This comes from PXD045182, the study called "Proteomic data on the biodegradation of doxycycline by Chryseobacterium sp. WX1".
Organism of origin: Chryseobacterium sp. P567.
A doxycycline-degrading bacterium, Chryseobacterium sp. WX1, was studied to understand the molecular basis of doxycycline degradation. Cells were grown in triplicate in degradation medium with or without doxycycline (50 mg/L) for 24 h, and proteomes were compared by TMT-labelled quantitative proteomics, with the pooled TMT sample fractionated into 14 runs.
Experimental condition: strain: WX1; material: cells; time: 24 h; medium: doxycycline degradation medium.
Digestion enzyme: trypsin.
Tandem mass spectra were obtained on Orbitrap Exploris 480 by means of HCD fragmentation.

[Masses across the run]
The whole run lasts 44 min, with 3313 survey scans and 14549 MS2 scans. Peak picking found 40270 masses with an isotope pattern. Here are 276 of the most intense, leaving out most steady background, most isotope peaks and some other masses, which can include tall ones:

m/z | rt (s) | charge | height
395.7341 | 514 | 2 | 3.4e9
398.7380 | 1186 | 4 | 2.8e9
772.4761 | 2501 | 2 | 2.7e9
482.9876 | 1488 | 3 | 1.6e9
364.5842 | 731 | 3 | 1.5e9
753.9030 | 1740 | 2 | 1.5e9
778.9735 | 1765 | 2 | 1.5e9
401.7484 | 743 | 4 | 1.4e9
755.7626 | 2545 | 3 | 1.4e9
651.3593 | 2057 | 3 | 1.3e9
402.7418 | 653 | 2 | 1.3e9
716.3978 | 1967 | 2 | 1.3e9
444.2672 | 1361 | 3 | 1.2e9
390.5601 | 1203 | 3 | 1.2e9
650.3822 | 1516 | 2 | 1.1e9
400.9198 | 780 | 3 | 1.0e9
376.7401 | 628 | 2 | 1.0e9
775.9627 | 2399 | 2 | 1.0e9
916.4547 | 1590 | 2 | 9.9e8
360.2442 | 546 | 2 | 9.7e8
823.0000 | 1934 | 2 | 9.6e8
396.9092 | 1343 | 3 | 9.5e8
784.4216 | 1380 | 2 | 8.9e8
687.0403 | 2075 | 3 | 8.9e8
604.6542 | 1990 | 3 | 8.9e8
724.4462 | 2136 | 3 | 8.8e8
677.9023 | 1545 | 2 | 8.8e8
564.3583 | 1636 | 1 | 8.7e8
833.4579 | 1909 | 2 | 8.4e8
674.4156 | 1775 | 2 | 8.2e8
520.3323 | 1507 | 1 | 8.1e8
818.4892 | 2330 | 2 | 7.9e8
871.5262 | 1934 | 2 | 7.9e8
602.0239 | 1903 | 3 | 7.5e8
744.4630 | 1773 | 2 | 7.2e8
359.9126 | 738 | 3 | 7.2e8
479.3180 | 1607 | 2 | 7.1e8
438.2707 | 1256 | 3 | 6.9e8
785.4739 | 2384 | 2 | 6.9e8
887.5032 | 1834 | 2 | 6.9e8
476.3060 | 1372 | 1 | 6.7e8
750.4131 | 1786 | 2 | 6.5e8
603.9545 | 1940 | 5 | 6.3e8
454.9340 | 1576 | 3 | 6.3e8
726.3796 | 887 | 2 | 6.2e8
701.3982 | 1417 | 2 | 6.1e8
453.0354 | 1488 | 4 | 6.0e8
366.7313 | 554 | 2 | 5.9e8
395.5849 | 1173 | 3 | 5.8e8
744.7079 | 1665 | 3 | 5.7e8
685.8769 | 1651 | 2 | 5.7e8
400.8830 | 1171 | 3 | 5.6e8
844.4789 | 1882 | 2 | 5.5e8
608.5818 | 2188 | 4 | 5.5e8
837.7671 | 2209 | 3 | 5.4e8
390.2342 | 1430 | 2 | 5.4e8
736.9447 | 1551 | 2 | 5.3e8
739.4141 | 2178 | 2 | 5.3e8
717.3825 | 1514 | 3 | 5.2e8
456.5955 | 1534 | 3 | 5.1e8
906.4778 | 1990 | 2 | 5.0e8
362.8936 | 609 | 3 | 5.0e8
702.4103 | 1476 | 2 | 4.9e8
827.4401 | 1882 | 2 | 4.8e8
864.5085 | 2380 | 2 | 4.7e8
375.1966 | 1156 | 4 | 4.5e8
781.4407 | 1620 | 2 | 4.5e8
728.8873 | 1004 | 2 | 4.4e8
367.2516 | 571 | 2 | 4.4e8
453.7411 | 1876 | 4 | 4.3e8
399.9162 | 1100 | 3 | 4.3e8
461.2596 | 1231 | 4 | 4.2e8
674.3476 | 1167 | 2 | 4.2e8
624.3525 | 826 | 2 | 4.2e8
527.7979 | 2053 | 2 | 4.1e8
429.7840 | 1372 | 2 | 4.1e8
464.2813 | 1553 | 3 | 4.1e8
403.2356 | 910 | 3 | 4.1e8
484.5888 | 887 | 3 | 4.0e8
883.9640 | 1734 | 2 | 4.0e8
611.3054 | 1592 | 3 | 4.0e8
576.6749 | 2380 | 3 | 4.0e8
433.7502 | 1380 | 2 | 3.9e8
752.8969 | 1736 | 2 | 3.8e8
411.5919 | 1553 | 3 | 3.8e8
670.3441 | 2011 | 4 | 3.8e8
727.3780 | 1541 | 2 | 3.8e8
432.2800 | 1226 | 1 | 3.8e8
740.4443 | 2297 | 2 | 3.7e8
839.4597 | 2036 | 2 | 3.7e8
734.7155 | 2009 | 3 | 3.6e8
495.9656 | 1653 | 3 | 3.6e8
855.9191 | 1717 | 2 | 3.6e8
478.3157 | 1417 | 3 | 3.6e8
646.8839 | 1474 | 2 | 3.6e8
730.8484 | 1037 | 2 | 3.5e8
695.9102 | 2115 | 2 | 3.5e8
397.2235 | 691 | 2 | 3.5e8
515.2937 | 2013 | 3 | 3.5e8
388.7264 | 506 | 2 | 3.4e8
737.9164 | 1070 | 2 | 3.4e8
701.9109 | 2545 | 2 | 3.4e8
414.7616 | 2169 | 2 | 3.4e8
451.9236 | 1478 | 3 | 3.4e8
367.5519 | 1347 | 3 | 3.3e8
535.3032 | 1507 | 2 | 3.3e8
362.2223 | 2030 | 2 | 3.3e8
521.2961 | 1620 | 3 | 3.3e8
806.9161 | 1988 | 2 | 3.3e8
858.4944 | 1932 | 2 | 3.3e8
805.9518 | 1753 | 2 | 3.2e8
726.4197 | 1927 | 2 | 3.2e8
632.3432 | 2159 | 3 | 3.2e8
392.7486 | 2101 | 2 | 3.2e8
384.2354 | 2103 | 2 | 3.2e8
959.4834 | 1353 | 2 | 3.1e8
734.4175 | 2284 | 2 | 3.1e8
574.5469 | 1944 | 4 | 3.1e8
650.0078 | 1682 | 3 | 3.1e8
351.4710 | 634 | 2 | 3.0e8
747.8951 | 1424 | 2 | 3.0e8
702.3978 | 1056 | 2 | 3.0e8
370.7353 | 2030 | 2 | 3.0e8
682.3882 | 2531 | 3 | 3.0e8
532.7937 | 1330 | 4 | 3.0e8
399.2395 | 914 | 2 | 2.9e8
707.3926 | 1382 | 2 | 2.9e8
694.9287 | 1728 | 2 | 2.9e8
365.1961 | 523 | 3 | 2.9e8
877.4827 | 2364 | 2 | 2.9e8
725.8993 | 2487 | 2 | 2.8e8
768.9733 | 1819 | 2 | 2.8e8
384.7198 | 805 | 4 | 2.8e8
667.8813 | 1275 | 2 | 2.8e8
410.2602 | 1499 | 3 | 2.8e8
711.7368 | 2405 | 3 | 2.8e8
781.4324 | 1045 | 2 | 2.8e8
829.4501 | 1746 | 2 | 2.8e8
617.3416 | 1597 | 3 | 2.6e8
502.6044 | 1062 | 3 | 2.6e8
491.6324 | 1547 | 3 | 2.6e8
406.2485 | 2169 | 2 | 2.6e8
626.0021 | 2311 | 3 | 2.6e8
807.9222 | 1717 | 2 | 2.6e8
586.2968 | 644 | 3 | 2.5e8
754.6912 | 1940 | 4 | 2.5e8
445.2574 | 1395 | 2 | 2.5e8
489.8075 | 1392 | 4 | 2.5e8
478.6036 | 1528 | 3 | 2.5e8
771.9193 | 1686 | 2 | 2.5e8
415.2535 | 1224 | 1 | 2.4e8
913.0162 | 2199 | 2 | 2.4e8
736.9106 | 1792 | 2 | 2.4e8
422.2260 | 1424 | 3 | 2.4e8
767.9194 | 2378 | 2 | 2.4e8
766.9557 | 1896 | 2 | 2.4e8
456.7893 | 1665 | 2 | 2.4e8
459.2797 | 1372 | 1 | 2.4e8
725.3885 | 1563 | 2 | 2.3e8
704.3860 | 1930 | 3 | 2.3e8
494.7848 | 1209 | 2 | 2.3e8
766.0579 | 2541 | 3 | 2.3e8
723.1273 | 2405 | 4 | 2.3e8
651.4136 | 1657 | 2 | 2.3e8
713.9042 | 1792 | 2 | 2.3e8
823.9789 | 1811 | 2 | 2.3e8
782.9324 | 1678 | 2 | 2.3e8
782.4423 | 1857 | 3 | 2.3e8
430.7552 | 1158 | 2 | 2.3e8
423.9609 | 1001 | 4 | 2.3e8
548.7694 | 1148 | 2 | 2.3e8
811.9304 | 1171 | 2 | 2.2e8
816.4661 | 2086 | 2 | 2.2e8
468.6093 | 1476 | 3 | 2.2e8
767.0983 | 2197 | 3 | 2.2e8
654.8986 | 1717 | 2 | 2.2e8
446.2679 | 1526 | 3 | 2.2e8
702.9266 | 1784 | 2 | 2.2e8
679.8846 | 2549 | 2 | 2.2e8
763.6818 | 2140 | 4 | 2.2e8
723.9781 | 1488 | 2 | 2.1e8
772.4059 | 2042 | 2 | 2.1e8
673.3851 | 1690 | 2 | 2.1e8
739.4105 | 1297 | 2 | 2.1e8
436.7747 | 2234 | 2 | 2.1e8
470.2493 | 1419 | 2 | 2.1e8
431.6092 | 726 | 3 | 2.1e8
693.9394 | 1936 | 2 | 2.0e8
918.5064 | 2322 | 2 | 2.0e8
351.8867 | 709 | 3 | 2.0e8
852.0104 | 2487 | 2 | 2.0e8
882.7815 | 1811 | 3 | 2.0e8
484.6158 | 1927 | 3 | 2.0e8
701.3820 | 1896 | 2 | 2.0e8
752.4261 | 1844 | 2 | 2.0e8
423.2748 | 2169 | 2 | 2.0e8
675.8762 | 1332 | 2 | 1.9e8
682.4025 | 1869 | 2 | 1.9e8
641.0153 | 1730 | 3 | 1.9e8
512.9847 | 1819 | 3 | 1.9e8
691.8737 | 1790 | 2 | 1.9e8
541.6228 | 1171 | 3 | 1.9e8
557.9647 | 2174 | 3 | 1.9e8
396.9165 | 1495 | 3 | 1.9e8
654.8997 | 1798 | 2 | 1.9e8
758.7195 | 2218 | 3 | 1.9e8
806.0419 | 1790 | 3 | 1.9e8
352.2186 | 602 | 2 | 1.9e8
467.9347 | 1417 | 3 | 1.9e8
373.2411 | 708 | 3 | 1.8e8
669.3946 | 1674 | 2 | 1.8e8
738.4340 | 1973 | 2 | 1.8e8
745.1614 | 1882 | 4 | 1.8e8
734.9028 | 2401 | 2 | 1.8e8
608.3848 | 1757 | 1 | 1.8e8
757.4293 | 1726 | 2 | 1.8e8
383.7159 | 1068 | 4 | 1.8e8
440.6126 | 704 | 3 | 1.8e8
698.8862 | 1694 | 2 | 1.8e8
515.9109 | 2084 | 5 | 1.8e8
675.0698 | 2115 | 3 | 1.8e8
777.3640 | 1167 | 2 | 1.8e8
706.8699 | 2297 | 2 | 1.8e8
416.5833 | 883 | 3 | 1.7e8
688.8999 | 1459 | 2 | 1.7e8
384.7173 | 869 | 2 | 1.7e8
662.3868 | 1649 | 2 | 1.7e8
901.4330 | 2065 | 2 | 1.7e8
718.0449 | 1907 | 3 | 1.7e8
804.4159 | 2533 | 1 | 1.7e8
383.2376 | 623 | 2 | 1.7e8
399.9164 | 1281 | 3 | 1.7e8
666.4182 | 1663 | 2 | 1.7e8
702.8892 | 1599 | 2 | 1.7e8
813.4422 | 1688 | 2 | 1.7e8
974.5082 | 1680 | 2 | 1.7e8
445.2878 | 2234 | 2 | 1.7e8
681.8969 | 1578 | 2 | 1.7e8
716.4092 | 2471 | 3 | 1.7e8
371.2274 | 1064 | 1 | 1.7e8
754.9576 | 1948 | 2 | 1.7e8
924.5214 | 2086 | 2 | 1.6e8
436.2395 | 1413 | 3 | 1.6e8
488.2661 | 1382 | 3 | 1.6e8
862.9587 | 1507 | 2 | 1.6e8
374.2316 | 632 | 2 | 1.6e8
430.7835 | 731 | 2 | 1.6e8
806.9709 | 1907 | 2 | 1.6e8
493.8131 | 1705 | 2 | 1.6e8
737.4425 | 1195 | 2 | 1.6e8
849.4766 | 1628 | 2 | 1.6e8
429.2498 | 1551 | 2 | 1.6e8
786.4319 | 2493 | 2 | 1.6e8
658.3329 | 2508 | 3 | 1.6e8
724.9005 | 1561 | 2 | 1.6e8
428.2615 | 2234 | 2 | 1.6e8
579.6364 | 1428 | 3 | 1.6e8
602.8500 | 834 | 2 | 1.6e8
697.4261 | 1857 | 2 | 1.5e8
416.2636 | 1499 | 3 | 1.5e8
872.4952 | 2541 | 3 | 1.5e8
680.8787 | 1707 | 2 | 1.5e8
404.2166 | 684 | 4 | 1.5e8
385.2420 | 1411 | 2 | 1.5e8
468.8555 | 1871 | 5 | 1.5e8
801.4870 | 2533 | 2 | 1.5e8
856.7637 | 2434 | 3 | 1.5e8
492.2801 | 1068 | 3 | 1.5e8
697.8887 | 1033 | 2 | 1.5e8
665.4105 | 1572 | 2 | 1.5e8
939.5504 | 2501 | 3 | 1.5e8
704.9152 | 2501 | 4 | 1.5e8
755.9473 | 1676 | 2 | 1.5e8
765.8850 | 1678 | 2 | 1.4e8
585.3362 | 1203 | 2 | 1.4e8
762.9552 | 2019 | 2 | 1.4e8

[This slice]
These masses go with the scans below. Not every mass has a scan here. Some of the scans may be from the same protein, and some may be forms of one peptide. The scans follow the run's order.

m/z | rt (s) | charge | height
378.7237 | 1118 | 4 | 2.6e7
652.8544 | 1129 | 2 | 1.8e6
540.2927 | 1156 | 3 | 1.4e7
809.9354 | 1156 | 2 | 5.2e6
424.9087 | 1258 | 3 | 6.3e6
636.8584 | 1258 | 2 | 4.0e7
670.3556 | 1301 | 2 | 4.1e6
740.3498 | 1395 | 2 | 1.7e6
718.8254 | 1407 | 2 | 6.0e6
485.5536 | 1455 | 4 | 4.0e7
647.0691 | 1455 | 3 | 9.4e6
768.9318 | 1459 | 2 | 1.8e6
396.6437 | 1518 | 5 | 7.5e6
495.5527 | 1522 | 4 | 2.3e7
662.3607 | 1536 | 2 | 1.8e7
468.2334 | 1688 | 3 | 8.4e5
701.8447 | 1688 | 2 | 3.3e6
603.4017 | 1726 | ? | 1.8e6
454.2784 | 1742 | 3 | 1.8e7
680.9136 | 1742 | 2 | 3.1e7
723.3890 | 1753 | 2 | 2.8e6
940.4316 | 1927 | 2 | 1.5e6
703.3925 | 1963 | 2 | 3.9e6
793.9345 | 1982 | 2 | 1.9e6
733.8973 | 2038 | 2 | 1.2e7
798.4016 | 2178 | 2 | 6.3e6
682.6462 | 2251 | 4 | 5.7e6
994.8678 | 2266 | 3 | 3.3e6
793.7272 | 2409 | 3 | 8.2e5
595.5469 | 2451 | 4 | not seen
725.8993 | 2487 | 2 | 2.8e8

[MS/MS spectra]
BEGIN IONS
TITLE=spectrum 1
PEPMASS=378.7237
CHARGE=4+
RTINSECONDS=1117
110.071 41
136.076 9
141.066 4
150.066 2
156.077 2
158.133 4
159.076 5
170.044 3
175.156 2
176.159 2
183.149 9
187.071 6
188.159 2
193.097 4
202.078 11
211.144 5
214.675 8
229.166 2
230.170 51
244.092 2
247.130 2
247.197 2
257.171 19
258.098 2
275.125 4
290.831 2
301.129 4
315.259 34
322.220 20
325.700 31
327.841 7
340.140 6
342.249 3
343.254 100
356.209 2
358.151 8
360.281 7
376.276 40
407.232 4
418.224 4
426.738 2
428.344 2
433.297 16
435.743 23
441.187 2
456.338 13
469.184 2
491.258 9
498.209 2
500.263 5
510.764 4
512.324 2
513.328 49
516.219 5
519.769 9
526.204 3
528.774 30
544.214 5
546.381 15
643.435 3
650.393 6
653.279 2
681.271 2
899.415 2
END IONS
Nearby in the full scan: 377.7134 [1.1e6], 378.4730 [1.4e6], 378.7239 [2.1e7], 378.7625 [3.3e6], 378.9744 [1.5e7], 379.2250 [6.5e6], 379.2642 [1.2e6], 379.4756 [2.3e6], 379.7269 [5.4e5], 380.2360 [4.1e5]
Interpretation: [TMT6plex]-IIGEGYHHK[TMT6plex] (high)
Interpreted peaks: imm. H 110.071 | imm. Y 136.076 | GE-CO internal 159.076 | GE internal 187.071 | cleaved tag 230.170 | GEG internal 244.092 | HH-CO internal 247.130 | y2^2+ 257.171 | HH internal 275.125 | y5^3+ 290.831 | YH internal 301.129 | a1 315.259 | y3^2+ 325.700 | b1 343.254 | GYH internal 358.151 | y1 376.276 | y4^2+ 407.232 | a2 428.344 | y5^2+ 435.743 | b2 456.338 | y6-H2O^2+ 491.258 | y6^2+ 500.263 | y7-H2O^2+ 519.769 | y7^2+ 528.774 | y3 650.393

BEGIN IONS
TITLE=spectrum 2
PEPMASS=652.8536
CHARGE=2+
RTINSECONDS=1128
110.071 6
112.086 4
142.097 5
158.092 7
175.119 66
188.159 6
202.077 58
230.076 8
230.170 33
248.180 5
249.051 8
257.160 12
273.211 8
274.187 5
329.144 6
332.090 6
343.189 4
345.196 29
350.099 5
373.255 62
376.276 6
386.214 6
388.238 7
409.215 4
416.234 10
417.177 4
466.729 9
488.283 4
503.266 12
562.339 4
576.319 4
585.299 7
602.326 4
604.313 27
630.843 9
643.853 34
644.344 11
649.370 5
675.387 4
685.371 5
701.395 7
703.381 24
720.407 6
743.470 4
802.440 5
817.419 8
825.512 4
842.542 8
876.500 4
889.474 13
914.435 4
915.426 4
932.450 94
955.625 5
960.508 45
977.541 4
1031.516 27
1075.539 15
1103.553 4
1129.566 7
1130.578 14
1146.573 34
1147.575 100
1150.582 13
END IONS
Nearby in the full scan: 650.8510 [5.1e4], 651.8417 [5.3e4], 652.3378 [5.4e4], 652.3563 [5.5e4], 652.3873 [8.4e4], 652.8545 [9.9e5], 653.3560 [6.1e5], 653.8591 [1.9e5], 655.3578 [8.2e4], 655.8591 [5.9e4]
Interpretation: [TMT6plex]-DASTVNDVVR (high)
Interpreted peaks: imm. R-NH3 112.086 | y1-NH3 158.092 | y1 175.119 | ND internal 230.076 | cleaved tag 230.170 | y2-NH3 257.160 | y2 274.187 | VND internal 329.144 | b1 345.196 | y3 373.255 | a2 388.238 | b2 416.234 | y4 488.283 | b3 503.266 | a4 576.319 | y5-NH3 585.299 | y5 602.326 | b4 604.313 | precursor-H2O^2+ 643.853 | precursor-NH3^2+ 644.344 | a5 675.387 | b5-H2O 685.371 | y6 701.395 | b5 703.381 | y7 802.440 | b6 817.419 | y8 889.474 | b7-H2O 914.435 | b7-NH3 915.426 | b7 932.450 | y9 960.508 | b8 1031.516 | b9 1130.578

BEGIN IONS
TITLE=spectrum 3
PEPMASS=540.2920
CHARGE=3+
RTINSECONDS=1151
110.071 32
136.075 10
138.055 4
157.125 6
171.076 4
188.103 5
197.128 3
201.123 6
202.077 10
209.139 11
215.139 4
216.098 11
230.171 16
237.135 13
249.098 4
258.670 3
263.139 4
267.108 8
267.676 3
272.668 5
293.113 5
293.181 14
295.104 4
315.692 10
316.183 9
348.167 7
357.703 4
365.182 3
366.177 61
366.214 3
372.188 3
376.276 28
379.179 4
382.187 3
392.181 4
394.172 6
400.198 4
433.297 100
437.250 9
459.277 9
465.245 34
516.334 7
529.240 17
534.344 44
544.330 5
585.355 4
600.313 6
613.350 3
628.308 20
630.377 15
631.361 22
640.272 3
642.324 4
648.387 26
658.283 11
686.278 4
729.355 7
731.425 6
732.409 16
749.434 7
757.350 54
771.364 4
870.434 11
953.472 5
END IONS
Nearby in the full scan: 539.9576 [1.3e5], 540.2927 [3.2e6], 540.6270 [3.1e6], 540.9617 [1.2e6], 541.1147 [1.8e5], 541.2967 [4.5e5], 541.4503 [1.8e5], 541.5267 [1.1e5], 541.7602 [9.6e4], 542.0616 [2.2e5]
Interpretation: VEHVYEITNTGK[TMT6plex] (high)
Interpreted peaks: imm. H 110.071 | imm. Y 136.075 | TN-CO internal 188.103 | IT-H2O internal 197.128 | a2 201.123 | HV-CO internal 209.139 | IT internal 215.139 | TN internal 216.098 | cleaved tag 230.171 | HV internal 237.135 | EH-H2O internal 249.098 | y3-H2O^2+ 258.670 | VY internal 263.139 | EH internal 267.108 | y3^2+ 267.676 | YE internal 293.113 | y4-H2O^2+ 315.692 | y4-NH3^2+ 316.183 | b3-H2O 348.167 | b3 366.177 | y5-H2O^2+ 366.214 | y1 376.276 | b6^2+ 379.179 | VYE internal 392.181 | HVY internal 400.198 | y2 433.297 | a4 437.250 | b4 465.245 | y3-H2O 516.334 | EHVY internal 529.240 | y3 534.344 | a5 600.313 | b5 628.308 | y4-H2O 630.377 | y4-NH3 631.361 | y4 648.387 | a6 729.355 | y5-H2O 731.425 | y5-NH3 732.409 | y5 749.434 | b6 757.350 | b7 870.434 | b8-H2O 953.472

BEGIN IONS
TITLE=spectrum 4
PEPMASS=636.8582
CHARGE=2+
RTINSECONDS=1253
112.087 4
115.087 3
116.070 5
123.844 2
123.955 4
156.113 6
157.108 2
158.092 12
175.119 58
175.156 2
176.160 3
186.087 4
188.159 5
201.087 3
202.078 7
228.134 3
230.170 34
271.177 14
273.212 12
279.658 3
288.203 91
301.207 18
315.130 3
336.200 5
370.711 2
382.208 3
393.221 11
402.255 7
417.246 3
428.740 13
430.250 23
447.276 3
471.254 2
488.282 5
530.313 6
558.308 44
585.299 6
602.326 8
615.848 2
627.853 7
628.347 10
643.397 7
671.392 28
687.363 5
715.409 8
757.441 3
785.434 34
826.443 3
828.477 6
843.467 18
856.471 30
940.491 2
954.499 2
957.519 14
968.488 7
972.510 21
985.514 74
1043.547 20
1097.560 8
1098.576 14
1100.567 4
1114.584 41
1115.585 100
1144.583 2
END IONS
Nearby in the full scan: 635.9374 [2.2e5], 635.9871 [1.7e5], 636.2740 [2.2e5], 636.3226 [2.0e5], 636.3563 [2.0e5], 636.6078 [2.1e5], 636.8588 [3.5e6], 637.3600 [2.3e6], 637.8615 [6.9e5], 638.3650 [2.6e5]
Interpretation: [TMT6plex]-AEQINAEIR (high)
Interpreted peaks: imm. R-NH3 112.087 | y1-H2O 157.108 | y1-NH3 158.092 | y1 175.119 | NA internal 186.087 | AE internal 201.087 | IN internal 228.134 | cleaved tag 230.170 | y2-NH3 271.177 | a1 273.212 | y2 288.203 | b1 301.207 | NAE internal 315.130 | a2 402.255 | y3 417.246 | b2 430.250 | y4-NH3 471.254 | y4 488.282 | a3 530.313 | b3 558.308 | y5-NH3 585.299 | y5 602.326 | precursor-H2O^2+ 627.853 | precursor-NH3^2+ 628.347 | a4 643.397 | b4 671.392 | y6 715.409 | a5 757.441 | b5 785.434 | y7-NH3 826.443 | a6 828.477 | y7 843.467 | b6 856.471 | y8-H2O 954.499 | a7 957.519 | b7-NH3 968.488 | y8 972.510 | b7 985.514

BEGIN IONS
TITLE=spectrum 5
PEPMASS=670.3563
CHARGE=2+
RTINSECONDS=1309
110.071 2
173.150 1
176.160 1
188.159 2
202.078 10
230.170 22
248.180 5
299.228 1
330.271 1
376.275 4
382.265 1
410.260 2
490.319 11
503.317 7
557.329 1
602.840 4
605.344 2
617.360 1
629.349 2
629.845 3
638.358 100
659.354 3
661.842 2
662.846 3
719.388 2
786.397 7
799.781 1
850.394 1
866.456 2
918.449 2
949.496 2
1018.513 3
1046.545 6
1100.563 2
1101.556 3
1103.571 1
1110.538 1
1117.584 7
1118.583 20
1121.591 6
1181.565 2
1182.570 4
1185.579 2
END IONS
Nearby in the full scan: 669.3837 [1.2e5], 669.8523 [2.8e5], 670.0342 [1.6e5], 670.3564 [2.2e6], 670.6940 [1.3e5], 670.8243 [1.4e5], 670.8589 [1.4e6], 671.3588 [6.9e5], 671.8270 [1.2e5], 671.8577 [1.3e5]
Interpretation: [TMT6plex]-PM[Oxidation]FNDNK[TMT6plex] (fairly high)
Interpreted peaks: cleaved tag 230.170 | a1 299.228 | y1 376.275 | b2-CH4SO 410.260 | y2 490.319 | b3-CH4SO 557.329 | y3 605.344 | precursor-CH4SO^2+ 638.358 | precursor-NH3^2+ 661.842 | y4 719.388 | b5-CH4SO 786.397 | b5 850.394 | y5 866.456 | y6-CH4SO 949.496

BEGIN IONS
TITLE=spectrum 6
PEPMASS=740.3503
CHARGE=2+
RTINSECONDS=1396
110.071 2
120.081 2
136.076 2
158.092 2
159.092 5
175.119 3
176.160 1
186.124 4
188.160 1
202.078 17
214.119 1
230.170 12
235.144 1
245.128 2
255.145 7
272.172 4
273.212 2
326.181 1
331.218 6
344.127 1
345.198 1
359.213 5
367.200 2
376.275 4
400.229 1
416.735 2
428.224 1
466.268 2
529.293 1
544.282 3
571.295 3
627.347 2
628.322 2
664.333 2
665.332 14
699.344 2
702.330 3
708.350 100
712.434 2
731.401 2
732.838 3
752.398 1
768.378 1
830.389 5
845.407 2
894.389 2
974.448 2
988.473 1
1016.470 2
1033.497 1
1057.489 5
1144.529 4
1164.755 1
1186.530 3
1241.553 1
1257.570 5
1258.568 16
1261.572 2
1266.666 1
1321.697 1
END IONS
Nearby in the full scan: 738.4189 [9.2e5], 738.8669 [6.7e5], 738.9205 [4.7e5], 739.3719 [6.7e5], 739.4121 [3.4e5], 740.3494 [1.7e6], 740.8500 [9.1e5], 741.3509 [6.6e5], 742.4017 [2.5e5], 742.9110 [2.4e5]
Interpretation: [TMT6plex]-EM[Oxidation]EMQWQPR (fairly high)
Interpreted peaks: y1-NH3 158.092 | imm. W 159.092 | y1 175.119 | cleaved tag 230.170 | y2-NH3 255.145 | y2 272.172 | a1 331.218 | b1 359.213 | y3 400.229 | b3-CH4SO 571.295 | b4-CH4SO 702.330 | precursor-CH4SO^2+ 708.350 | b5-CH4SO 830.389 | y6 845.407 | b5 894.389 | y7 974.448 | b6-CH4SO 1016.470 | y8-CH4SO 1057.489 | b7-CH4SO 1144.529

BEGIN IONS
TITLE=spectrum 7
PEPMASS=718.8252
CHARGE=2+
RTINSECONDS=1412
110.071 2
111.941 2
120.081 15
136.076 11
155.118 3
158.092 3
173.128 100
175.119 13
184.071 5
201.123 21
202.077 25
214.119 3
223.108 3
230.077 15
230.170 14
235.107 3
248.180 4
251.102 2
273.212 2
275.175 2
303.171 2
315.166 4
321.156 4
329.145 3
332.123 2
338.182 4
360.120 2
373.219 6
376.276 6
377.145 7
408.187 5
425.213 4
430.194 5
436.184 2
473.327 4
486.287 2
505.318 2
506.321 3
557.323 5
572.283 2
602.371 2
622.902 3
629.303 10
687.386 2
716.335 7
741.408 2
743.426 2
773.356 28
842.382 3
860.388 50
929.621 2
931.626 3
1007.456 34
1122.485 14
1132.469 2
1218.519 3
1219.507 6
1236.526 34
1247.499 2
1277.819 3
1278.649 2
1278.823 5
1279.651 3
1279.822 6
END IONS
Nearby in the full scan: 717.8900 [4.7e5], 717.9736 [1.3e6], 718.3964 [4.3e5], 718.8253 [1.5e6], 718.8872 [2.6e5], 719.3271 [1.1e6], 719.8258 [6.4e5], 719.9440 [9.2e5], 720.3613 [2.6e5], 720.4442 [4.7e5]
Interpretation: TVNDFSGSGFSYR (high)
Interpreted peaks: imm. F 120.081 | imm. Y 136.076 | y1-NH3 158.092 | a2 173.128 | y1 175.119 | b2 201.123 | VN internal 214.119 | SY-CO internal 223.108 | ND internal 230.077 | FS internal 235.107 | SY internal 251.102 | b3 315.166 | y2-NH3 321.156 | VND internal 329.145 | y2 338.182 | NDF internal 377.145 | y3-NH3 408.187 | y3 425.213 | b4 430.194 | y4 572.283 | y5 629.303 | y6 716.335 | y7 773.356 | y8-H2O 842.382 | y8 860.388 | y9 1007.456 | y10 1122.485 | y11-H2O 1218.519 | y11-NH3 1219.507 | y11 1236.526

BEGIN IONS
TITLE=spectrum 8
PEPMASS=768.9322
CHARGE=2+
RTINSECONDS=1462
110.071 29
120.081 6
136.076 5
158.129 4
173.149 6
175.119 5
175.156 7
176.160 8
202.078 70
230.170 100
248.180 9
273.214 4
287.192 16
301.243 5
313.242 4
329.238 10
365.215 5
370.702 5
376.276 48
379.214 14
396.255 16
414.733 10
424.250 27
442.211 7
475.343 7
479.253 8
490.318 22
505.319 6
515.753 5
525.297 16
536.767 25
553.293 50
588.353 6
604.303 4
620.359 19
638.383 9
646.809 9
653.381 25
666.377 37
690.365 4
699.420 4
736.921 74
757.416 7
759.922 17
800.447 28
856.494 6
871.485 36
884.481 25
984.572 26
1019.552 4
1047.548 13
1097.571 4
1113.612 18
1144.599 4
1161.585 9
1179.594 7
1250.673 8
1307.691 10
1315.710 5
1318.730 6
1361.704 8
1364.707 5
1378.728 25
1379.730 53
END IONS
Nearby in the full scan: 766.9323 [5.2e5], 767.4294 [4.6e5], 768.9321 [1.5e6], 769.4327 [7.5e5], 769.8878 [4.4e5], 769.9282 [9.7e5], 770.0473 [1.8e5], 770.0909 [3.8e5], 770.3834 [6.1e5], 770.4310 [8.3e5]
Interpretation: [TMT6plex]-GHEIAFYNK[TMT6plex] (high)
Interpreted peaks: imm. H 110.071 | imm. F 120.081 | imm. Y 136.076 | cleaved tag 230.170 | b1 287.192 | y1 376.276 | a2 396.255 | b2 424.250 | y2 490.318 | a3 525.297 | b3 553.293 | a4 638.383 | y3 653.381 | b4 666.377 | precursor-H2O^2+ 759.922 | y4 800.447 | y5 871.485 | b6 884.481 | y6 984.572 | a7 1019.552 | b7 1047.548 | y7 1113.612 | b8 1161.585 | y8 1250.673

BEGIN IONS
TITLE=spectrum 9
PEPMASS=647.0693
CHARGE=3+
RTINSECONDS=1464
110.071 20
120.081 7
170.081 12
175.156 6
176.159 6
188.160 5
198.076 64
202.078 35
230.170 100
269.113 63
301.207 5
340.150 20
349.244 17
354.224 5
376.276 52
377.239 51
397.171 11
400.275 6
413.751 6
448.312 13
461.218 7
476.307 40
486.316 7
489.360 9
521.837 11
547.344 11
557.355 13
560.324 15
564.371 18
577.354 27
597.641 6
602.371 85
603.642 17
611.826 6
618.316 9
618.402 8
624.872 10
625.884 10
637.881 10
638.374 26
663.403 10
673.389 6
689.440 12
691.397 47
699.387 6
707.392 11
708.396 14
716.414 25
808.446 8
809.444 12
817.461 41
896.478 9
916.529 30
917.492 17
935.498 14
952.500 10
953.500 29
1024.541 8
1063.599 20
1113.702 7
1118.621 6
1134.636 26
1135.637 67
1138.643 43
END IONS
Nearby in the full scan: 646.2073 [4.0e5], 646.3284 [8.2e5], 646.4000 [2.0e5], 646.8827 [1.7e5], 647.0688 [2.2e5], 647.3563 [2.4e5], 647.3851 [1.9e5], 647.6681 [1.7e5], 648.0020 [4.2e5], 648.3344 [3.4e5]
Interpretation: [TMT6plex]-K[TMT6plex]AAIEAAHAELK[TMT6plex] (fairly high)
Interpreted peaks: imm. H 110.071 | cleaved tag 230.170 | y1 376.276 | y5^2+ 413.751 | b5^2+ 486.316 | y2 489.360 | b6^2+ 521.837 | b7^2+ 557.355 | y3 618.402 | b8^2+ 625.884 | y4 689.440 | b7 1113.702

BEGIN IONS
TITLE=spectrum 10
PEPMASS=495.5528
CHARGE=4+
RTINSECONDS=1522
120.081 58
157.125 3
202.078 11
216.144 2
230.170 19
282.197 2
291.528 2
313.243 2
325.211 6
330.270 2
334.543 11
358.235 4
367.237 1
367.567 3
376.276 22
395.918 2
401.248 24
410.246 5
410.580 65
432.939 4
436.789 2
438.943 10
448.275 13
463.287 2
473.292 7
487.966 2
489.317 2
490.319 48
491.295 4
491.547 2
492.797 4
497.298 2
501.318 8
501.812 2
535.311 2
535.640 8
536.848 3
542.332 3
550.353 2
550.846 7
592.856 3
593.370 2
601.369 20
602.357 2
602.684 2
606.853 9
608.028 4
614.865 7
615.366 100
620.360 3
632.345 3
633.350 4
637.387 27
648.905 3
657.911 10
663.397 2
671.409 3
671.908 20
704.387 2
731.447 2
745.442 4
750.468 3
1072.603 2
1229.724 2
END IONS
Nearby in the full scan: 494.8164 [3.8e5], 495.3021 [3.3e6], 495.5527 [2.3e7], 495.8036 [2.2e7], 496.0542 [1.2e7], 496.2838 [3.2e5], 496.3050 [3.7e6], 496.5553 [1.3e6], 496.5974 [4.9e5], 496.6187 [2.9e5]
Interpretation: [TMT6plex]-RK[TMT6plex]EEVEIFNK[TMT6plex] (high)
Interpreted peaks: imm. F 120.081 | cleaved tag 230.170 | b3^3+ 291.528 | b4^3+ 334.543 | b5^3+ 367.567 | y1 376.276 | b6^3+ 410.580 | b3^2+ 436.789 | b7^3+ 448.275 | y2-NH3 473.292 | y2 490.319 | precursor-NH3^4+ 491.295 | precursor-NH3^4+ isotope 491.547 | b4-NH3^2+ 492.797 | b8^3+ 497.298 | b9^3+ 535.311 | b5-NH3^2+ 542.332 | b5^2+ 550.846 | b6-NH3^2+ 606.853 | b6^2+ 615.366 | y3-NH3 620.360 | y3 637.387 | b7-NH3^2+ 663.397 | b7^2+ 671.908 | b8^2+ 745.442 | y4 750.468 | b6 1229.724

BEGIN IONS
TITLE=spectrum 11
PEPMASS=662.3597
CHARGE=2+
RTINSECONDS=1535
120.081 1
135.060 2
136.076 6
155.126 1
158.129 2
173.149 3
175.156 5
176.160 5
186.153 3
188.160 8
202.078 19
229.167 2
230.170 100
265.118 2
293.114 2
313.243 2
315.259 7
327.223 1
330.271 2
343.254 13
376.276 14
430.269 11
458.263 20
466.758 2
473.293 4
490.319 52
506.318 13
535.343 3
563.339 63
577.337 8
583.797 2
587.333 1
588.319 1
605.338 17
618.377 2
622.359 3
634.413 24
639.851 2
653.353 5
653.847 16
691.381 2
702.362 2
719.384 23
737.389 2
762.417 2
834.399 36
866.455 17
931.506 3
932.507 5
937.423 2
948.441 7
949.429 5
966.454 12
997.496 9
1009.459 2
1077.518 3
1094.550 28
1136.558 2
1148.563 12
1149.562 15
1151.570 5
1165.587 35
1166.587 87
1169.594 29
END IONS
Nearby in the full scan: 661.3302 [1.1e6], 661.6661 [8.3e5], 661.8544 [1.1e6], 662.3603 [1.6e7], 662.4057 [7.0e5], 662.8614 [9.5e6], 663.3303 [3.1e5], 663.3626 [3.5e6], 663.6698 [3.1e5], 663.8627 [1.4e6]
Compared with scan 5, the neutral mass is about 15.99 Da lighter. The peaks in common include scan 5's y1, y2 and y5. Moved by the same mass: scan 5's b5 to 834.399.
Interpretation: [TMT6plex]-PMFNDNK[TMT6plex] (high)
Interpreted peaks: imm. F 120.081 | cleaved tag 230.170 | b1 327.223 | y1 376.276 | a2 430.269 | b2 458.263 | y2-NH3 473.293 | y2 490.319 | a3 577.337 | y3-H2O 587.333 | y3-NH3 588.319 | b3 605.338 | precursor-H2O^2+ 653.353 | precursor-NH3^2+ 653.847 | y4-NH3 702.362 | b5 834.399 | y5 866.455 | b6 948.441 | y6 997.496

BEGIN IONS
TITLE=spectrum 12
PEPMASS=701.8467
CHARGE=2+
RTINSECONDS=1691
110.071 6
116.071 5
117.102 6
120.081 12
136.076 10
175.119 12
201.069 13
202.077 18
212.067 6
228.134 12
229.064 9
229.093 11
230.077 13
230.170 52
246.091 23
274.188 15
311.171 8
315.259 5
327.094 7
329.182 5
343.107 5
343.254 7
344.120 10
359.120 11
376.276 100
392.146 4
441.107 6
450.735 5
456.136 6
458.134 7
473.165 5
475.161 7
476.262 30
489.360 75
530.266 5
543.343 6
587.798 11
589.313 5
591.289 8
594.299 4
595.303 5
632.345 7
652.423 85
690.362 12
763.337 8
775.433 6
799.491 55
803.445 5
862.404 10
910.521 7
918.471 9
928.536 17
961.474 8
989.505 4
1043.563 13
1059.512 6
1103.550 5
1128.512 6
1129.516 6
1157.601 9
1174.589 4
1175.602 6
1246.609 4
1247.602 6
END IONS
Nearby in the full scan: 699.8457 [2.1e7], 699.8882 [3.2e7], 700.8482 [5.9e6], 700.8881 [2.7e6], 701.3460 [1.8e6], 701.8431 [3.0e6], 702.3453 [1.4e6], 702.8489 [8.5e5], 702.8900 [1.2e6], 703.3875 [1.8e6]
Interpretation: MNNDEFYIK[TMT6plex] (high)
Interpreted peaks: imm. F 120.081 | imm. Y 136.076 | b2-NH3 229.064 | NN internal 229.093 | ND internal 230.077 | cleaved tag 230.170 | b2 246.091 | b3-NH3 343.107 | NND internal 344.120 | NDE internal 359.120 | y1 376.276 | DEF internal 392.146 | b4-NH3 458.134 | NNDE internal 473.165 | b4 475.161 | y2 489.360 | y3 652.423 | y4 799.491 | y5-H2O 910.521 | y5 928.536 | y6 1043.563 | y7 1157.601

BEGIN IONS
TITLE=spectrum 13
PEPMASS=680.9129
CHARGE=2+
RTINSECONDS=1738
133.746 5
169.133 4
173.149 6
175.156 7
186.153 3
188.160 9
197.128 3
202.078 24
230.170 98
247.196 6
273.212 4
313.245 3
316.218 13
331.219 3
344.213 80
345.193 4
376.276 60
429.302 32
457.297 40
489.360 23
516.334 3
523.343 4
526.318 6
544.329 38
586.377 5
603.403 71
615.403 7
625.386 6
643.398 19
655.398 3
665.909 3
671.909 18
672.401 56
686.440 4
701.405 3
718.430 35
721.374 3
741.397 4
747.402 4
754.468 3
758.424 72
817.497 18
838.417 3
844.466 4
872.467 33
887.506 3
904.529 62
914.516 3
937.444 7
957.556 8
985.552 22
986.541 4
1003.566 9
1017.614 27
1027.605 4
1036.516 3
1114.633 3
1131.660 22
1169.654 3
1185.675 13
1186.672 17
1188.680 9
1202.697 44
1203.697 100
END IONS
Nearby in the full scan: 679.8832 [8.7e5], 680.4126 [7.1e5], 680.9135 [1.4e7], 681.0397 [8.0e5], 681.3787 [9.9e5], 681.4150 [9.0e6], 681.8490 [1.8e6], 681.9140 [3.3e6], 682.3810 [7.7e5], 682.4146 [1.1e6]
Interpretation: [TMT6plex]-NISVDNLK[TMT6plex] (high)
Interpreted peaks: cleaved tag 230.170 | a1 316.218 | b1 344.213 | y1 376.276 | a2 429.302 | b2 457.297 | y2 489.360 | a3 516.334 | b3-H2O 526.318 | b3 544.329 | y3-NH3 586.377 | y3 603.403 | a4 615.403 | b4-H2O 625.386 | b4 643.398 | precursor-H2O^2+ 671.909 | precursor-NH3^2+ 672.401 | y4-NH3 701.405 | y4 718.430 | b5-NH3 741.397 | b5 758.424 | y5 817.497 | b6 872.467 | y6-NH3 887.506 | y6 904.529 | a7 957.556 | b7 985.552 | y7 1017.614

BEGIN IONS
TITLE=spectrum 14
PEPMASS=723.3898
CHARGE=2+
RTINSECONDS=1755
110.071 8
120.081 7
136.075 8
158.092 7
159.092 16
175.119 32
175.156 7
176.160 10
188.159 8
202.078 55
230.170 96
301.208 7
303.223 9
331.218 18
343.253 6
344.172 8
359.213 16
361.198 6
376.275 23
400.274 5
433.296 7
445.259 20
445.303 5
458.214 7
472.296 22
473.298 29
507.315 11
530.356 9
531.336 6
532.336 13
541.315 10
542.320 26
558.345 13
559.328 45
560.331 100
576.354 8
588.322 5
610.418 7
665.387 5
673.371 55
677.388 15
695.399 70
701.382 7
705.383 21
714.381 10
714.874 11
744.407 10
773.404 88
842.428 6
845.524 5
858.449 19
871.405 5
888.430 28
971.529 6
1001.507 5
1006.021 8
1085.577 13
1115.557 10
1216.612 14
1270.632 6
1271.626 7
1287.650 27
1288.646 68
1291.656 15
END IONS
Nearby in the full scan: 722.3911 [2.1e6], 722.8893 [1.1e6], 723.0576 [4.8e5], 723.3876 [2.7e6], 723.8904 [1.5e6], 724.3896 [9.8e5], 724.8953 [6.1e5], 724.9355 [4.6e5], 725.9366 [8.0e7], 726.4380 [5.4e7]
Interpretation: [TMT6plex]-TNLN[Deamidated]ANLNWR (high)
Interpreted peaks: y1-NH3 158.092 | imm. W 159.092 | y1 175.119 | cleaved tag 230.170 | a1 303.223 | b1 331.218 | y2-NH3 344.172 | y2 361.198 | b2 445.259 | y3-NH3 458.214 | b3-NH3 541.315 | b3 558.345 | y4 588.322 | b4 673.371 | precursor-H2O^2+ 714.381 | precursor-NH3^2+ 714.874 | b5 744.407 | y6 773.404 | b6 858.449 | y7-NH3 871.405 | y7 888.430 | b7 971.529 | y8 1001.507 | b8 1085.577 | y9 1115.557

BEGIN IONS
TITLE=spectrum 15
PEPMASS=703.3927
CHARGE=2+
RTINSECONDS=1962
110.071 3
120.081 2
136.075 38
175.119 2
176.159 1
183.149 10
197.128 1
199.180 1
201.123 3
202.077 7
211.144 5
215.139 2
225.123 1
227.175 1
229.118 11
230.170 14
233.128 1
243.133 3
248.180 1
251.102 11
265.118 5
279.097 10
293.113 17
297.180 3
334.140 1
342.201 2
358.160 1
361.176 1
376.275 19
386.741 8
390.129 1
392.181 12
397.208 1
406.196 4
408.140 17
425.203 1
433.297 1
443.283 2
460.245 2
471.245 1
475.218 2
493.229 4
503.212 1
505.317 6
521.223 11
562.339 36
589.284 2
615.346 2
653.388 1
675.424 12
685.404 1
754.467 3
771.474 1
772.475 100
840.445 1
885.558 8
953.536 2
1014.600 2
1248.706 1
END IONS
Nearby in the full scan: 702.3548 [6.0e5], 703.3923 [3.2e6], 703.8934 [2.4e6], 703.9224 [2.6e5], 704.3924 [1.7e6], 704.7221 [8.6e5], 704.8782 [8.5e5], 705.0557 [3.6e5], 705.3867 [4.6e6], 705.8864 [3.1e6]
Interpretation: IDYELPIGEK[TMT6plex] (high)
Interpreted peaks: imm. Y 136.075 | LP-CO internal 183.149 | a2 201.123 | LP internal 211.144 | EL-CO internal 215.139 | EL-H2O internal 225.123 | b2 229.118 | cleaved tag 230.170 | EL internal 243.133 | DY-CO internal 251.102 | YE-CO internal 265.118 | DY internal 279.097 | YE internal 293.113 | y1 376.275 | y5^2+ 386.741 | DYE-H2O internal 390.129 | b3 392.181 | PIGE internal 397.208 | YEL internal 406.196 | DYE internal 408.140 | y6^2+ 443.283 | a4 493.229 | b4-H2O 503.212 | y2 505.317 | b4 521.223 | y3 562.339 | y4 675.424 | y5-H2O 754.467 | y5 772.475 | y6 885.558 | y7 1014.600

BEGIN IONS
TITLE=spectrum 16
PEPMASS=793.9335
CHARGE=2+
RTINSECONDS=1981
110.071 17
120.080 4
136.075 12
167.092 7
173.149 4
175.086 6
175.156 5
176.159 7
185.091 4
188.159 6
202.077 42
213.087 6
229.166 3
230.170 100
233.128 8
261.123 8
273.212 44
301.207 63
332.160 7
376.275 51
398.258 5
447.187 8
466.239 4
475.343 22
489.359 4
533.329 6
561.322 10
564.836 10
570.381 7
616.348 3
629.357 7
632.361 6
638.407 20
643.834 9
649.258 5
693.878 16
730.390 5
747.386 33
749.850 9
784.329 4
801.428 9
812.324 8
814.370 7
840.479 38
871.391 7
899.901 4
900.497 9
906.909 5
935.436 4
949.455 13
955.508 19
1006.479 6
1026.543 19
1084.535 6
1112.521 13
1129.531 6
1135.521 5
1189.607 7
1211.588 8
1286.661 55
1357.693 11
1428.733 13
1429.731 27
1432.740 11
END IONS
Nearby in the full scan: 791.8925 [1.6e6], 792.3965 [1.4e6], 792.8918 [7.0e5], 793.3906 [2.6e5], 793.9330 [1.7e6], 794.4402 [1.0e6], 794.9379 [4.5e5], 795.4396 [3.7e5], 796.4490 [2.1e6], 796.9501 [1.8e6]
Interpretation: [TMT6plex]-APYADW[Oxidation]YVK[TMT6plex] (fairly high)
Interpreted peaks: imm. Y 136.075 | cleaved tag 230.170 | PY-CO internal 233.128 | PY internal 261.123 | a1 273.212 | b1 301.207 | PYA internal 332.160 | y1 376.275 | b2 398.258 | PYAD internal 447.187 | y2 475.343 | a3 533.329 | b3 561.322 | b4 632.361 | y3 638.407 | y8^2+ 643.834 | PYADW[Oxidation] internal 649.258 | b5 747.386 | PYADW[Oxidation]Y internal 812.324 | y4 840.479 | b6 949.455 | y5 955.508 | y6 1026.543 | a7 1084.535 | b7 1112.521 | y7 1189.607 | b8 1211.588 | y8 1286.661

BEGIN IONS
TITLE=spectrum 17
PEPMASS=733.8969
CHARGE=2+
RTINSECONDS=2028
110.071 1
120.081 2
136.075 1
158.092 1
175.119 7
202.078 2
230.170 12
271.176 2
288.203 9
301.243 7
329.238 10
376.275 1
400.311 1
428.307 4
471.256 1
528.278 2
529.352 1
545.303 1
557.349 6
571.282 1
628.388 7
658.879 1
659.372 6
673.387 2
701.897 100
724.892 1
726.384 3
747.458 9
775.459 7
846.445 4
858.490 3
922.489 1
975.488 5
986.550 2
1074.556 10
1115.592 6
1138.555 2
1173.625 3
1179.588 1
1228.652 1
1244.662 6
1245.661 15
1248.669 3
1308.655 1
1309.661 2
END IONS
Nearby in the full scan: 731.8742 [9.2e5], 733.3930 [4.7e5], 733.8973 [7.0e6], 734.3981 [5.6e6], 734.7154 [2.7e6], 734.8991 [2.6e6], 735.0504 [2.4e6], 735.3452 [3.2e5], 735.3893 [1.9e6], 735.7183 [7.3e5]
Interpretation: [TMT6plex]-VVEAFM[Oxidation]QEIR (high)
Interpreted peaks: imm. F 120.081 | y1-NH3 158.092 | y1 175.119 | cleaved tag 230.170 | y2-NH3 271.176 | y2 288.203 | a1 301.243 | b1 329.238 | a2 400.311 | b2 428.307 | y4-NH3 528.278 | a3 529.352 | y4 545.303 | b3 557.349 | b4 628.388 | precursor-CH4SO^2+ 701.897 | precursor-H2O^2+ 724.892 | a5 747.458 | b5 775.459 | y7-CH4SO 846.445 | b6-CH4SO 858.490 | b6 922.489 | y8-CH4SO 975.488 | b7-CH4SO 986.550 | y9-CH4SO 1074.556 | b8-CH4SO 1115.592 | y9 1138.555 | b8 1179.588

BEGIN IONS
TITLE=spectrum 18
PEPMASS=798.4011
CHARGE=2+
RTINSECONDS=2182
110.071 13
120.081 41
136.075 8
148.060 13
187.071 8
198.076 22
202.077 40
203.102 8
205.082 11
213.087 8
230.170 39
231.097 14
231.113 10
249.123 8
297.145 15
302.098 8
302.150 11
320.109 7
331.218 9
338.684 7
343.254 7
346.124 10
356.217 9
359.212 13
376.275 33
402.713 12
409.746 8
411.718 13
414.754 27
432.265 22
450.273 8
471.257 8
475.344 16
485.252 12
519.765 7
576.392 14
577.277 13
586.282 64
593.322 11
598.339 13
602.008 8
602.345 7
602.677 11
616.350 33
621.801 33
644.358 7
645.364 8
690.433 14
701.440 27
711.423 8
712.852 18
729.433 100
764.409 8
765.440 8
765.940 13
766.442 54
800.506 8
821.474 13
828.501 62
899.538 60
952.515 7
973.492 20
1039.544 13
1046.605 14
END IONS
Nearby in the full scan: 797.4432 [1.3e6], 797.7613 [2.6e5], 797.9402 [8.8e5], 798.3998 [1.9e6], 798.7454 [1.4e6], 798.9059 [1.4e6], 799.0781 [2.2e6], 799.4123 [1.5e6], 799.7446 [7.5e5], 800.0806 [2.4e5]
Interpretation: [TMT6plex]-TTPSIVAFTEDGE (high)
Interpreted peaks: imm. F 120.081 | y1 148.060 | y2-H2O 187.071 | y2 205.082 | cleaved tag 230.170 | y3-H2O 302.098 | y3 320.109 | b1 331.218 | TED internal 346.124 | b2 432.265 | b4-H2O 598.339 | b4 616.350 | a5 701.440 | b5-H2O 711.423 | b5 729.433 | a6 800.506 | b6 828.501 | b7 899.538 | b8 1046.605

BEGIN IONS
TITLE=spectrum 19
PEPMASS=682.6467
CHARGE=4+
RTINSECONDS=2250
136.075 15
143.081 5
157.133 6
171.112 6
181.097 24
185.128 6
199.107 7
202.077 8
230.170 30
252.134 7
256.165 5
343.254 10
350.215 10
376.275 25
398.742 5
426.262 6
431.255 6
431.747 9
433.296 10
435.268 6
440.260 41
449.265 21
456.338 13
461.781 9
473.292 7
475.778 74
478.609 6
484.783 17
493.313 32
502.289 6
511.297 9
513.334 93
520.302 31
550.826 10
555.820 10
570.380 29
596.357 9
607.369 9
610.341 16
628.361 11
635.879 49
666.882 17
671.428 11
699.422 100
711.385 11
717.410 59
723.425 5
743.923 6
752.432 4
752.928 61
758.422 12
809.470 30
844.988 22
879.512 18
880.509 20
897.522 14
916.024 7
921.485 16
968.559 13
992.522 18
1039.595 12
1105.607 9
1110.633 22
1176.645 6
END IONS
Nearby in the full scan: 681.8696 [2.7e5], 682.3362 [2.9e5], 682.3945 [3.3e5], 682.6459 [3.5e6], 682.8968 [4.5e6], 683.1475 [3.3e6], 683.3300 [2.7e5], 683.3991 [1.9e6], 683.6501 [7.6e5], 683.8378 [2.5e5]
Interpretation: [TMT6plex]-IINEPTAAALAYGLDK[TMT6plex]N[Deamidated]HK[TMT6plex] (high)
Interpreted peaks: imm. Y 136.075 | AA internal 143.081 | AL-CO internal 157.133 | GL internal 171.112 | PT-H2O internal 181.097 | AL internal 185.128 | PT internal 199.107 | cleaved tag 230.170 | AAL internal 256.165 | b1 343.254 | y1 376.275 | b2 456.338 | DK[TMT6plex] internal 473.292 | y8^3+ 478.609 | y4^2+ 493.313 | y9^3+ 502.289 | y2 513.334 | y5^2+ 550.826 | b3 570.380 | y6^2+ 607.369 | y3 628.361 | y7^2+ 635.879 | a4 671.428 | b4 699.422 | y8^2+ 717.410 | y9-H2O^2+ 743.923 | y9^2+ 752.928 | y10^2+ 809.470 | y11^2+ 844.988 | b6-H2O 879.512 | y12^2+ 880.509 | b6 897.522 | y13^2+ 916.024 | b7 968.559 | b8 1039.595 | b9 1110.633 | b18^2+ 1176.645

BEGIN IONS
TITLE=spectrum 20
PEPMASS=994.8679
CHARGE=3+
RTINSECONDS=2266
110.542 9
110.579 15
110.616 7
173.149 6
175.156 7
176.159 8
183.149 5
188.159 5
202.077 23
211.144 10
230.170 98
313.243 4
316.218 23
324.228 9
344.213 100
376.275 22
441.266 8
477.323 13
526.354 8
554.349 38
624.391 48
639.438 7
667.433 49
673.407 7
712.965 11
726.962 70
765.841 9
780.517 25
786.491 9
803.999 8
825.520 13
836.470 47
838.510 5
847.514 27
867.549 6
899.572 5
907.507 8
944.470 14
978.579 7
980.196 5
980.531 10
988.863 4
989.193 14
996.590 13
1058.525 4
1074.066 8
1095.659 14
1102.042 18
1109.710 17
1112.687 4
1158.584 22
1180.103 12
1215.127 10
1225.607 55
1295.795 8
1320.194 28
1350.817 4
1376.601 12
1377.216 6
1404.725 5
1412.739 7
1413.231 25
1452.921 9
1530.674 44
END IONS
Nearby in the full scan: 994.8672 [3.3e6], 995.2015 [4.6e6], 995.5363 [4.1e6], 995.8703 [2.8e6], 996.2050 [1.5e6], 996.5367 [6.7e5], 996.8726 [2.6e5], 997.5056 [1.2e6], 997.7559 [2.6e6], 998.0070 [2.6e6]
Interpretation: [TMT6plex]-NPLIISEVK[TMT6plex]PGC[Trioxidation]GC[Carbamidomethyl]TAPDFTK[TMT6plex] (fairly high)
Interpreted peaks: PL-CO internal 183.149 | PL internal 211.144 | cleaved tag 230.170 | a1 316.218 | PLI internal 324.228 | b1 344.213 | y1 376.275 | b2 441.266 | y2 477.323 | a3 526.354 | b3 554.349 | y3 624.391 | a4 639.438 | b4 667.433 | SEVK[TMT6plex] internal 673.407 | b9^2+ 726.962 | y12^2+ 765.841 | b5 780.517 | b11^2+ 803.999 | y5 836.470 | b6 867.549 | y6 907.507 | y13^2+ 944.470 | b7-H2O 978.579 | precursor-H2O^3+ 988.863 | precursor-NH3^3+ 989.193 | b7 996.590 | y15^2+ 1058.525 | b16^2+ 1074.066 | b8 1095.659 | y16^2+ 1102.042 | y17^2+ 1158.584 | b18^2+ 1180.103 | y18^2+ 1215.127 | y9 1225.607 | y20^2+ 1320.194 | y10 1376.601 | b9 1452.921 | y12 1530.674

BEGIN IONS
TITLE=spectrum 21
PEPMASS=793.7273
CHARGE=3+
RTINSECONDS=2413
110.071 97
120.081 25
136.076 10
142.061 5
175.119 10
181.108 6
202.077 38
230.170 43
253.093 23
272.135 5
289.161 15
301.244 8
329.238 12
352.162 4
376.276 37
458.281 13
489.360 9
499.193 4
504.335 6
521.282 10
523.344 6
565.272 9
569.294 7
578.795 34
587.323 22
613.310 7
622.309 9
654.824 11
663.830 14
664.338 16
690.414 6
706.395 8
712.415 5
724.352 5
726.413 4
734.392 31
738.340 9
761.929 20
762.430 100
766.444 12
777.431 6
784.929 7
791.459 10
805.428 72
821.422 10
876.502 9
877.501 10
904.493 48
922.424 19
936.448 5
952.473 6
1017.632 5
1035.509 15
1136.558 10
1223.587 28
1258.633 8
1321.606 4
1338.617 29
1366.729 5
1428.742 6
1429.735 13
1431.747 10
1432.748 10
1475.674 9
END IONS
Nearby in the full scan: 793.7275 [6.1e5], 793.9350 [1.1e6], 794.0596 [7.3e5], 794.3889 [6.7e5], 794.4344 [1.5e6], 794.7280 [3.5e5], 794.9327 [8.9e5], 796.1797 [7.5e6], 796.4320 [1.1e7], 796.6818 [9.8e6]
Interpretation: [TMT6plex]-LDEFAVHN[Deamidated]STLEEVFENR (high)
Interpreted peaks: imm. H 110.071 | imm. F 120.081 | y1 175.119 | cleaved tag 230.170 | HN[Deamidated] internal 253.093 | y2-NH3 272.135 | y2 289.161 | VHN[Deamidated] internal 352.162 | b2 458.281 | b7^2+ 521.282 | y4 565.272 | b8^2+ 578.795 | b3 587.323 | b9-H2O^2+ 613.310 | b9^2+ 622.309 | b10-H2O^2+ 663.830 | y5 664.338 | a4 706.395 | b4 734.392 | y12^2+ 738.340 | a5 777.431 | b5 805.428 | a6 876.502 | a6 isotope 877.501 | b6 904.493 | y7 922.424 | y8 1035.509 | y9 1136.558 | y10 1223.587 | y11 1338.617 | y12 1475.674

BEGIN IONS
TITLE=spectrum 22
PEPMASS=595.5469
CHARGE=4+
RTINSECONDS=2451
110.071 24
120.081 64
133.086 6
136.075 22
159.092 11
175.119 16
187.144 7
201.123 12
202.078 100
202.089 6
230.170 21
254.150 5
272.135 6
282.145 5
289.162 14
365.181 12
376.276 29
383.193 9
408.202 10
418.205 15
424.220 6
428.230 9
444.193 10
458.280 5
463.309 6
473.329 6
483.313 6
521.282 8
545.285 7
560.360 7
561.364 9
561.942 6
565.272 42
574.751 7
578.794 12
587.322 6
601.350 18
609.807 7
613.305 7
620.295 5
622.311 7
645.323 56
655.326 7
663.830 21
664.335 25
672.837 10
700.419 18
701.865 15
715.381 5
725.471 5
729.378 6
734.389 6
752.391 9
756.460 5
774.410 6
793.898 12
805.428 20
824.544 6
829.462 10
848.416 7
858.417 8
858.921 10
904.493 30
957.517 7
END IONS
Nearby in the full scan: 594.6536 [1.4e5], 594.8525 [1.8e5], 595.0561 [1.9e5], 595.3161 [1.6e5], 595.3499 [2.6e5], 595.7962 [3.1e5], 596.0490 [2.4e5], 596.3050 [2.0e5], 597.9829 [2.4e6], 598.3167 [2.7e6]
The same neutral mass as scan 21, in a different charge state. The peaks in common include that scan's b6, b7^2+, b8^2+, b9^2+, y1, y2, y4 and y5.
Interpretation: [TMT6plex]-LDEFAVHN[Deamidated]STLEEVFENR (high)
Interpreted peaks: imm. H 110.071 | imm. F 120.081 | y1 175.119 | cleaved tag 230.170 | y2-NH3 272.135 | y2 289.162 | y3 418.205 | b2 458.280 | b7^2+ 521.282 | y4 565.272 | b8^2+ 578.794 | b3 587.322 | b9-H2O^2+ 613.305 | b9^2+ 622.311 | b10-H2O^2+ 663.830 | y5 664.335 | b10^2+ 672.837 | b11^2+ 729.378 | b4 734.389 | b12^2+ 793.898 | b5 805.428 | b13^2+ 858.417 | b13^2+ isotope 858.921 | b6 904.493

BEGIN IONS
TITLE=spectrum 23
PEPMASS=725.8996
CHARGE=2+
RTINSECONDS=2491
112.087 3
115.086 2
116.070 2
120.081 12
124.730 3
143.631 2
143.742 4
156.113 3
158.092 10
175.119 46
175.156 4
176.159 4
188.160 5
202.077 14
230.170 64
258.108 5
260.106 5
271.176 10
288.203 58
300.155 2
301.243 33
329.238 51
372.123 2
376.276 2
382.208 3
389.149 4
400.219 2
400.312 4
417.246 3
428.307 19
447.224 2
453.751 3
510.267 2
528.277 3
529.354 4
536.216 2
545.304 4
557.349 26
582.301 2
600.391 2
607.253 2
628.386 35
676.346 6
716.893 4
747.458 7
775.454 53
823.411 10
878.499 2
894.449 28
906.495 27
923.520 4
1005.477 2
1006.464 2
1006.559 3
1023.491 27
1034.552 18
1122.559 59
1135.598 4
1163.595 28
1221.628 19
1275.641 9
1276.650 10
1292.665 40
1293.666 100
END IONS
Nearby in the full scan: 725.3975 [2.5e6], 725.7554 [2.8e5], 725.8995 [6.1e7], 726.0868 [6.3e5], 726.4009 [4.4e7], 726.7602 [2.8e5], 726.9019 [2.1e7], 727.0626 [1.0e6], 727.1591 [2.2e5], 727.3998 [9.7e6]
Compared with scan 17, this peptide measures about 15.99 Da lighter. Recurring here: scan 17's b1, b2, b3, b4, b5, y1, y2 and y4. Shifted by that mass: scan 17's b6 to 906.495, b8 to 1163.595, y9 to 1122.559.
Interpretation: [TMT6plex]-VVEAFMQEIR (high)
Interpreted peaks: imm. R-NH3 112.087 | imm. F 120.081 | y1-NH3 158.092 | y1 175.119 | cleaved tag 230.170 | QE internal 258.108 | MQ internal 260.106 | y2-NH3 271.176 | y2 288.203 | VEA internal 300.155 | a1 301.243 | b1 329.238 | MQE internal 389.149 | y3-NH3 400.219 | a2 400.312 | y3 417.246 | b2 428.307 | VEAF internal 447.224 | y4-NH3 528.277 | a3 529.354 | FMQE internal 536.216 | y4 545.304 | b3 557.349 | a4 600.391 | b4 628.386 | y5 676.346 | precursor-H2O^2+ 716.893 | a5 747.458 | b5 775.454 | y6 823.411 | a6 878.499 | y7 894.449 | b6 906.495 | y8-H2O 1005.477 | y8-NH3 1006.464 | a7 1006.559 | y8 1023.491 | b7 1034.552 | y9 1122.559 | a8 1135.598 | b8 1163.595

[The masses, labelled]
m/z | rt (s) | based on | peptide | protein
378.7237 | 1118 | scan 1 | [TMT6plex]-IIGEGYHHK[TMT6plex] | ribD
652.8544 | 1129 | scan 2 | [TMT6plex]-DASTVNDVVR | TonB-dependent receptor (A0A411DM21)
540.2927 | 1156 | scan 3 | VEHVYEITNTGK[TMT6plex] | DUF1573 domain-containing protein (A0A411DHZ0)
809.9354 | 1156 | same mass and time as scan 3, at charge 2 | VEHVYEITNTGK[TMT6plex] | DUF1573 domain-containing protein (A0A411DHZ0)
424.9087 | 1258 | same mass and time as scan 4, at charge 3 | [TMT6plex]-AEQINAEIR | DNA-directed RNA polymerase subunit omega (A0A1Z3W5T2)
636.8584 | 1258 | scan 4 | [TMT6plex]-AEQINAEIR | DNA-directed RNA polymerase subunit omega (A0A1Z3W5T2)
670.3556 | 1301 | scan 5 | [TMT6plex]-PM[Oxidation]FNDNK[TMT6plex] | dnaK
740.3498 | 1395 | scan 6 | [TMT6plex]-EM[Oxidation]EMQWQPR | TonB-dependent receptor (A0A411DM21)
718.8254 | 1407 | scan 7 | TVNDFSGSGFSYR | TonB-dependent receptor (A0A411DM21)
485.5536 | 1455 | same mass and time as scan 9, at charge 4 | [TMT6plex]-K[TMT6plex]AAIEAAHAELK[TMT6plex] | dnaK
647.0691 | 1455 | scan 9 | [TMT6plex]-K[TMT6plex]AAIEAAHAELK[TMT6plex] | dnaK
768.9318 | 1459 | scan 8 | [TMT6plex]-GHEIAFYNK[TMT6plex] | Polysaccharide deacetylase (A0AAD1DY74)
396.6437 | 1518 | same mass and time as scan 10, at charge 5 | [TMT6plex]-RK[TMT6plex]EEVEIFNK[TMT6plex] | dnaK
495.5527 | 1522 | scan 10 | [TMT6plex]-RK[TMT6plex]EEVEIFNK[TMT6plex] | dnaK
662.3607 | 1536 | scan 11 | [TMT6plex]-PMFNDNK[TMT6plex] | dnaK
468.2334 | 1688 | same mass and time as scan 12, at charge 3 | MNNDEFYIK[TMT6plex] | ribD
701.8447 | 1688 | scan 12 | MNNDEFYIK[TMT6plex] | ribD
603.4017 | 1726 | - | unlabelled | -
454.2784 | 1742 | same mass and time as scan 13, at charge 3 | [TMT6plex]-NISVDNLK[TMT6plex] | Sodium:solute symporter (A0AAD0YYU9)
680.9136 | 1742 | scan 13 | [TMT6plex]-NISVDNLK[TMT6plex] | Sodium:solute symporter (A0AAD0YYU9)
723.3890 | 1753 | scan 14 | [TMT6plex]-TNLN[Deamidated]ANLNWR | TonB-dependent receptor (A0A411DM21)
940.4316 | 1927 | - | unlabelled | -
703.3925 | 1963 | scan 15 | IDYELPIGEK[TMT6plex] | TonB-dependent receptor (A0A411DM21)
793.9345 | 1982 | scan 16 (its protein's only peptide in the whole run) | [TMT6plex]-APYADW[Oxidation]YVK[TMT6plex] | Thioredoxin (A0A0N1KSF8) (rests on one peptide)
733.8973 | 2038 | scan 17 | [TMT6plex]-VVEAFM[Oxidation]QEIR | DNA-binding protein (A0A0N0ZTD9)
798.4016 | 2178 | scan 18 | [TMT6plex]-TTPSIVAFTEDGE | dnaK
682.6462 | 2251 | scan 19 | [TMT6plex]-IINEPTAAALAYGLDK[TMT6plex]N[Deamidated]HK[TMT6plex] | dnaK
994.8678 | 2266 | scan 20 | [TMT6plex]-NPLIISEVK[TMT6plex]PGC[Trioxidation]GC[Carbamidomethyl]TAPDFTK[TMT6plex] | DUF1573 domain-containing protein (A0A411DHZ0)
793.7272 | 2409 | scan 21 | [TMT6plex]-LDEFAVHN[Deamidated]STLEEVFENR | DNA-directed RNA polymerase subunit omega (A0A1Z3W5T2)
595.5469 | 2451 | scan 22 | [TMT6plex]-LDEFAVHN[Deamidated]STLEEVFENR | DNA-directed RNA polymerase subunit omega (A0A1Z3W5T2)
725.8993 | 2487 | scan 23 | [TMT6plex]-VVEAFMQEIR | DNA-binding protein (A0A0N0ZTD9)

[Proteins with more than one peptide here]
- Scans 1 and 12: 2 peptides of Riboflavin biosynthesis protein RibD (ribD, A0A411DPK2, Chryseobacterium indologenes). These scans cover residues 1-9 and 38-46 of its 341 residues.
- Scans 2, 6, 7, 14 and 15: 5 peptides of TonB-dependent receptor (EU348_09535, A0A411DM21, Chryseobacterium indologenes). These scans cover residues 266-275, 375-384, 464-473, 722-734 and 812-820 of its 860 residues.
- Scans 3 and 20: 2 peptides of DUF1573 domain-containing protein (EU348_01980, A0A411DHZ0, Chryseobacterium indologenes). These scans cover residues 87-119 of its 168 residues.
- Scans 4, 21 and 22: 2 peptides of DNA-directed RNA polymerase subunit omega (EG352_14050, A0A1Z3W5T2, Chryseobacterium indologenes). These scans cover residues 38-46 and 53-70 of its 107 residues.
- Scans 5, 9, 10, 11, 18 and 19: 5 peptides of Chaperone protein DnaK (dnaK, A0A411DJJ7, Chryseobacterium indologenes). These scans cover residues 35-47, 166-184, 440-446, 523-532 and 556-567 of its 632 residues.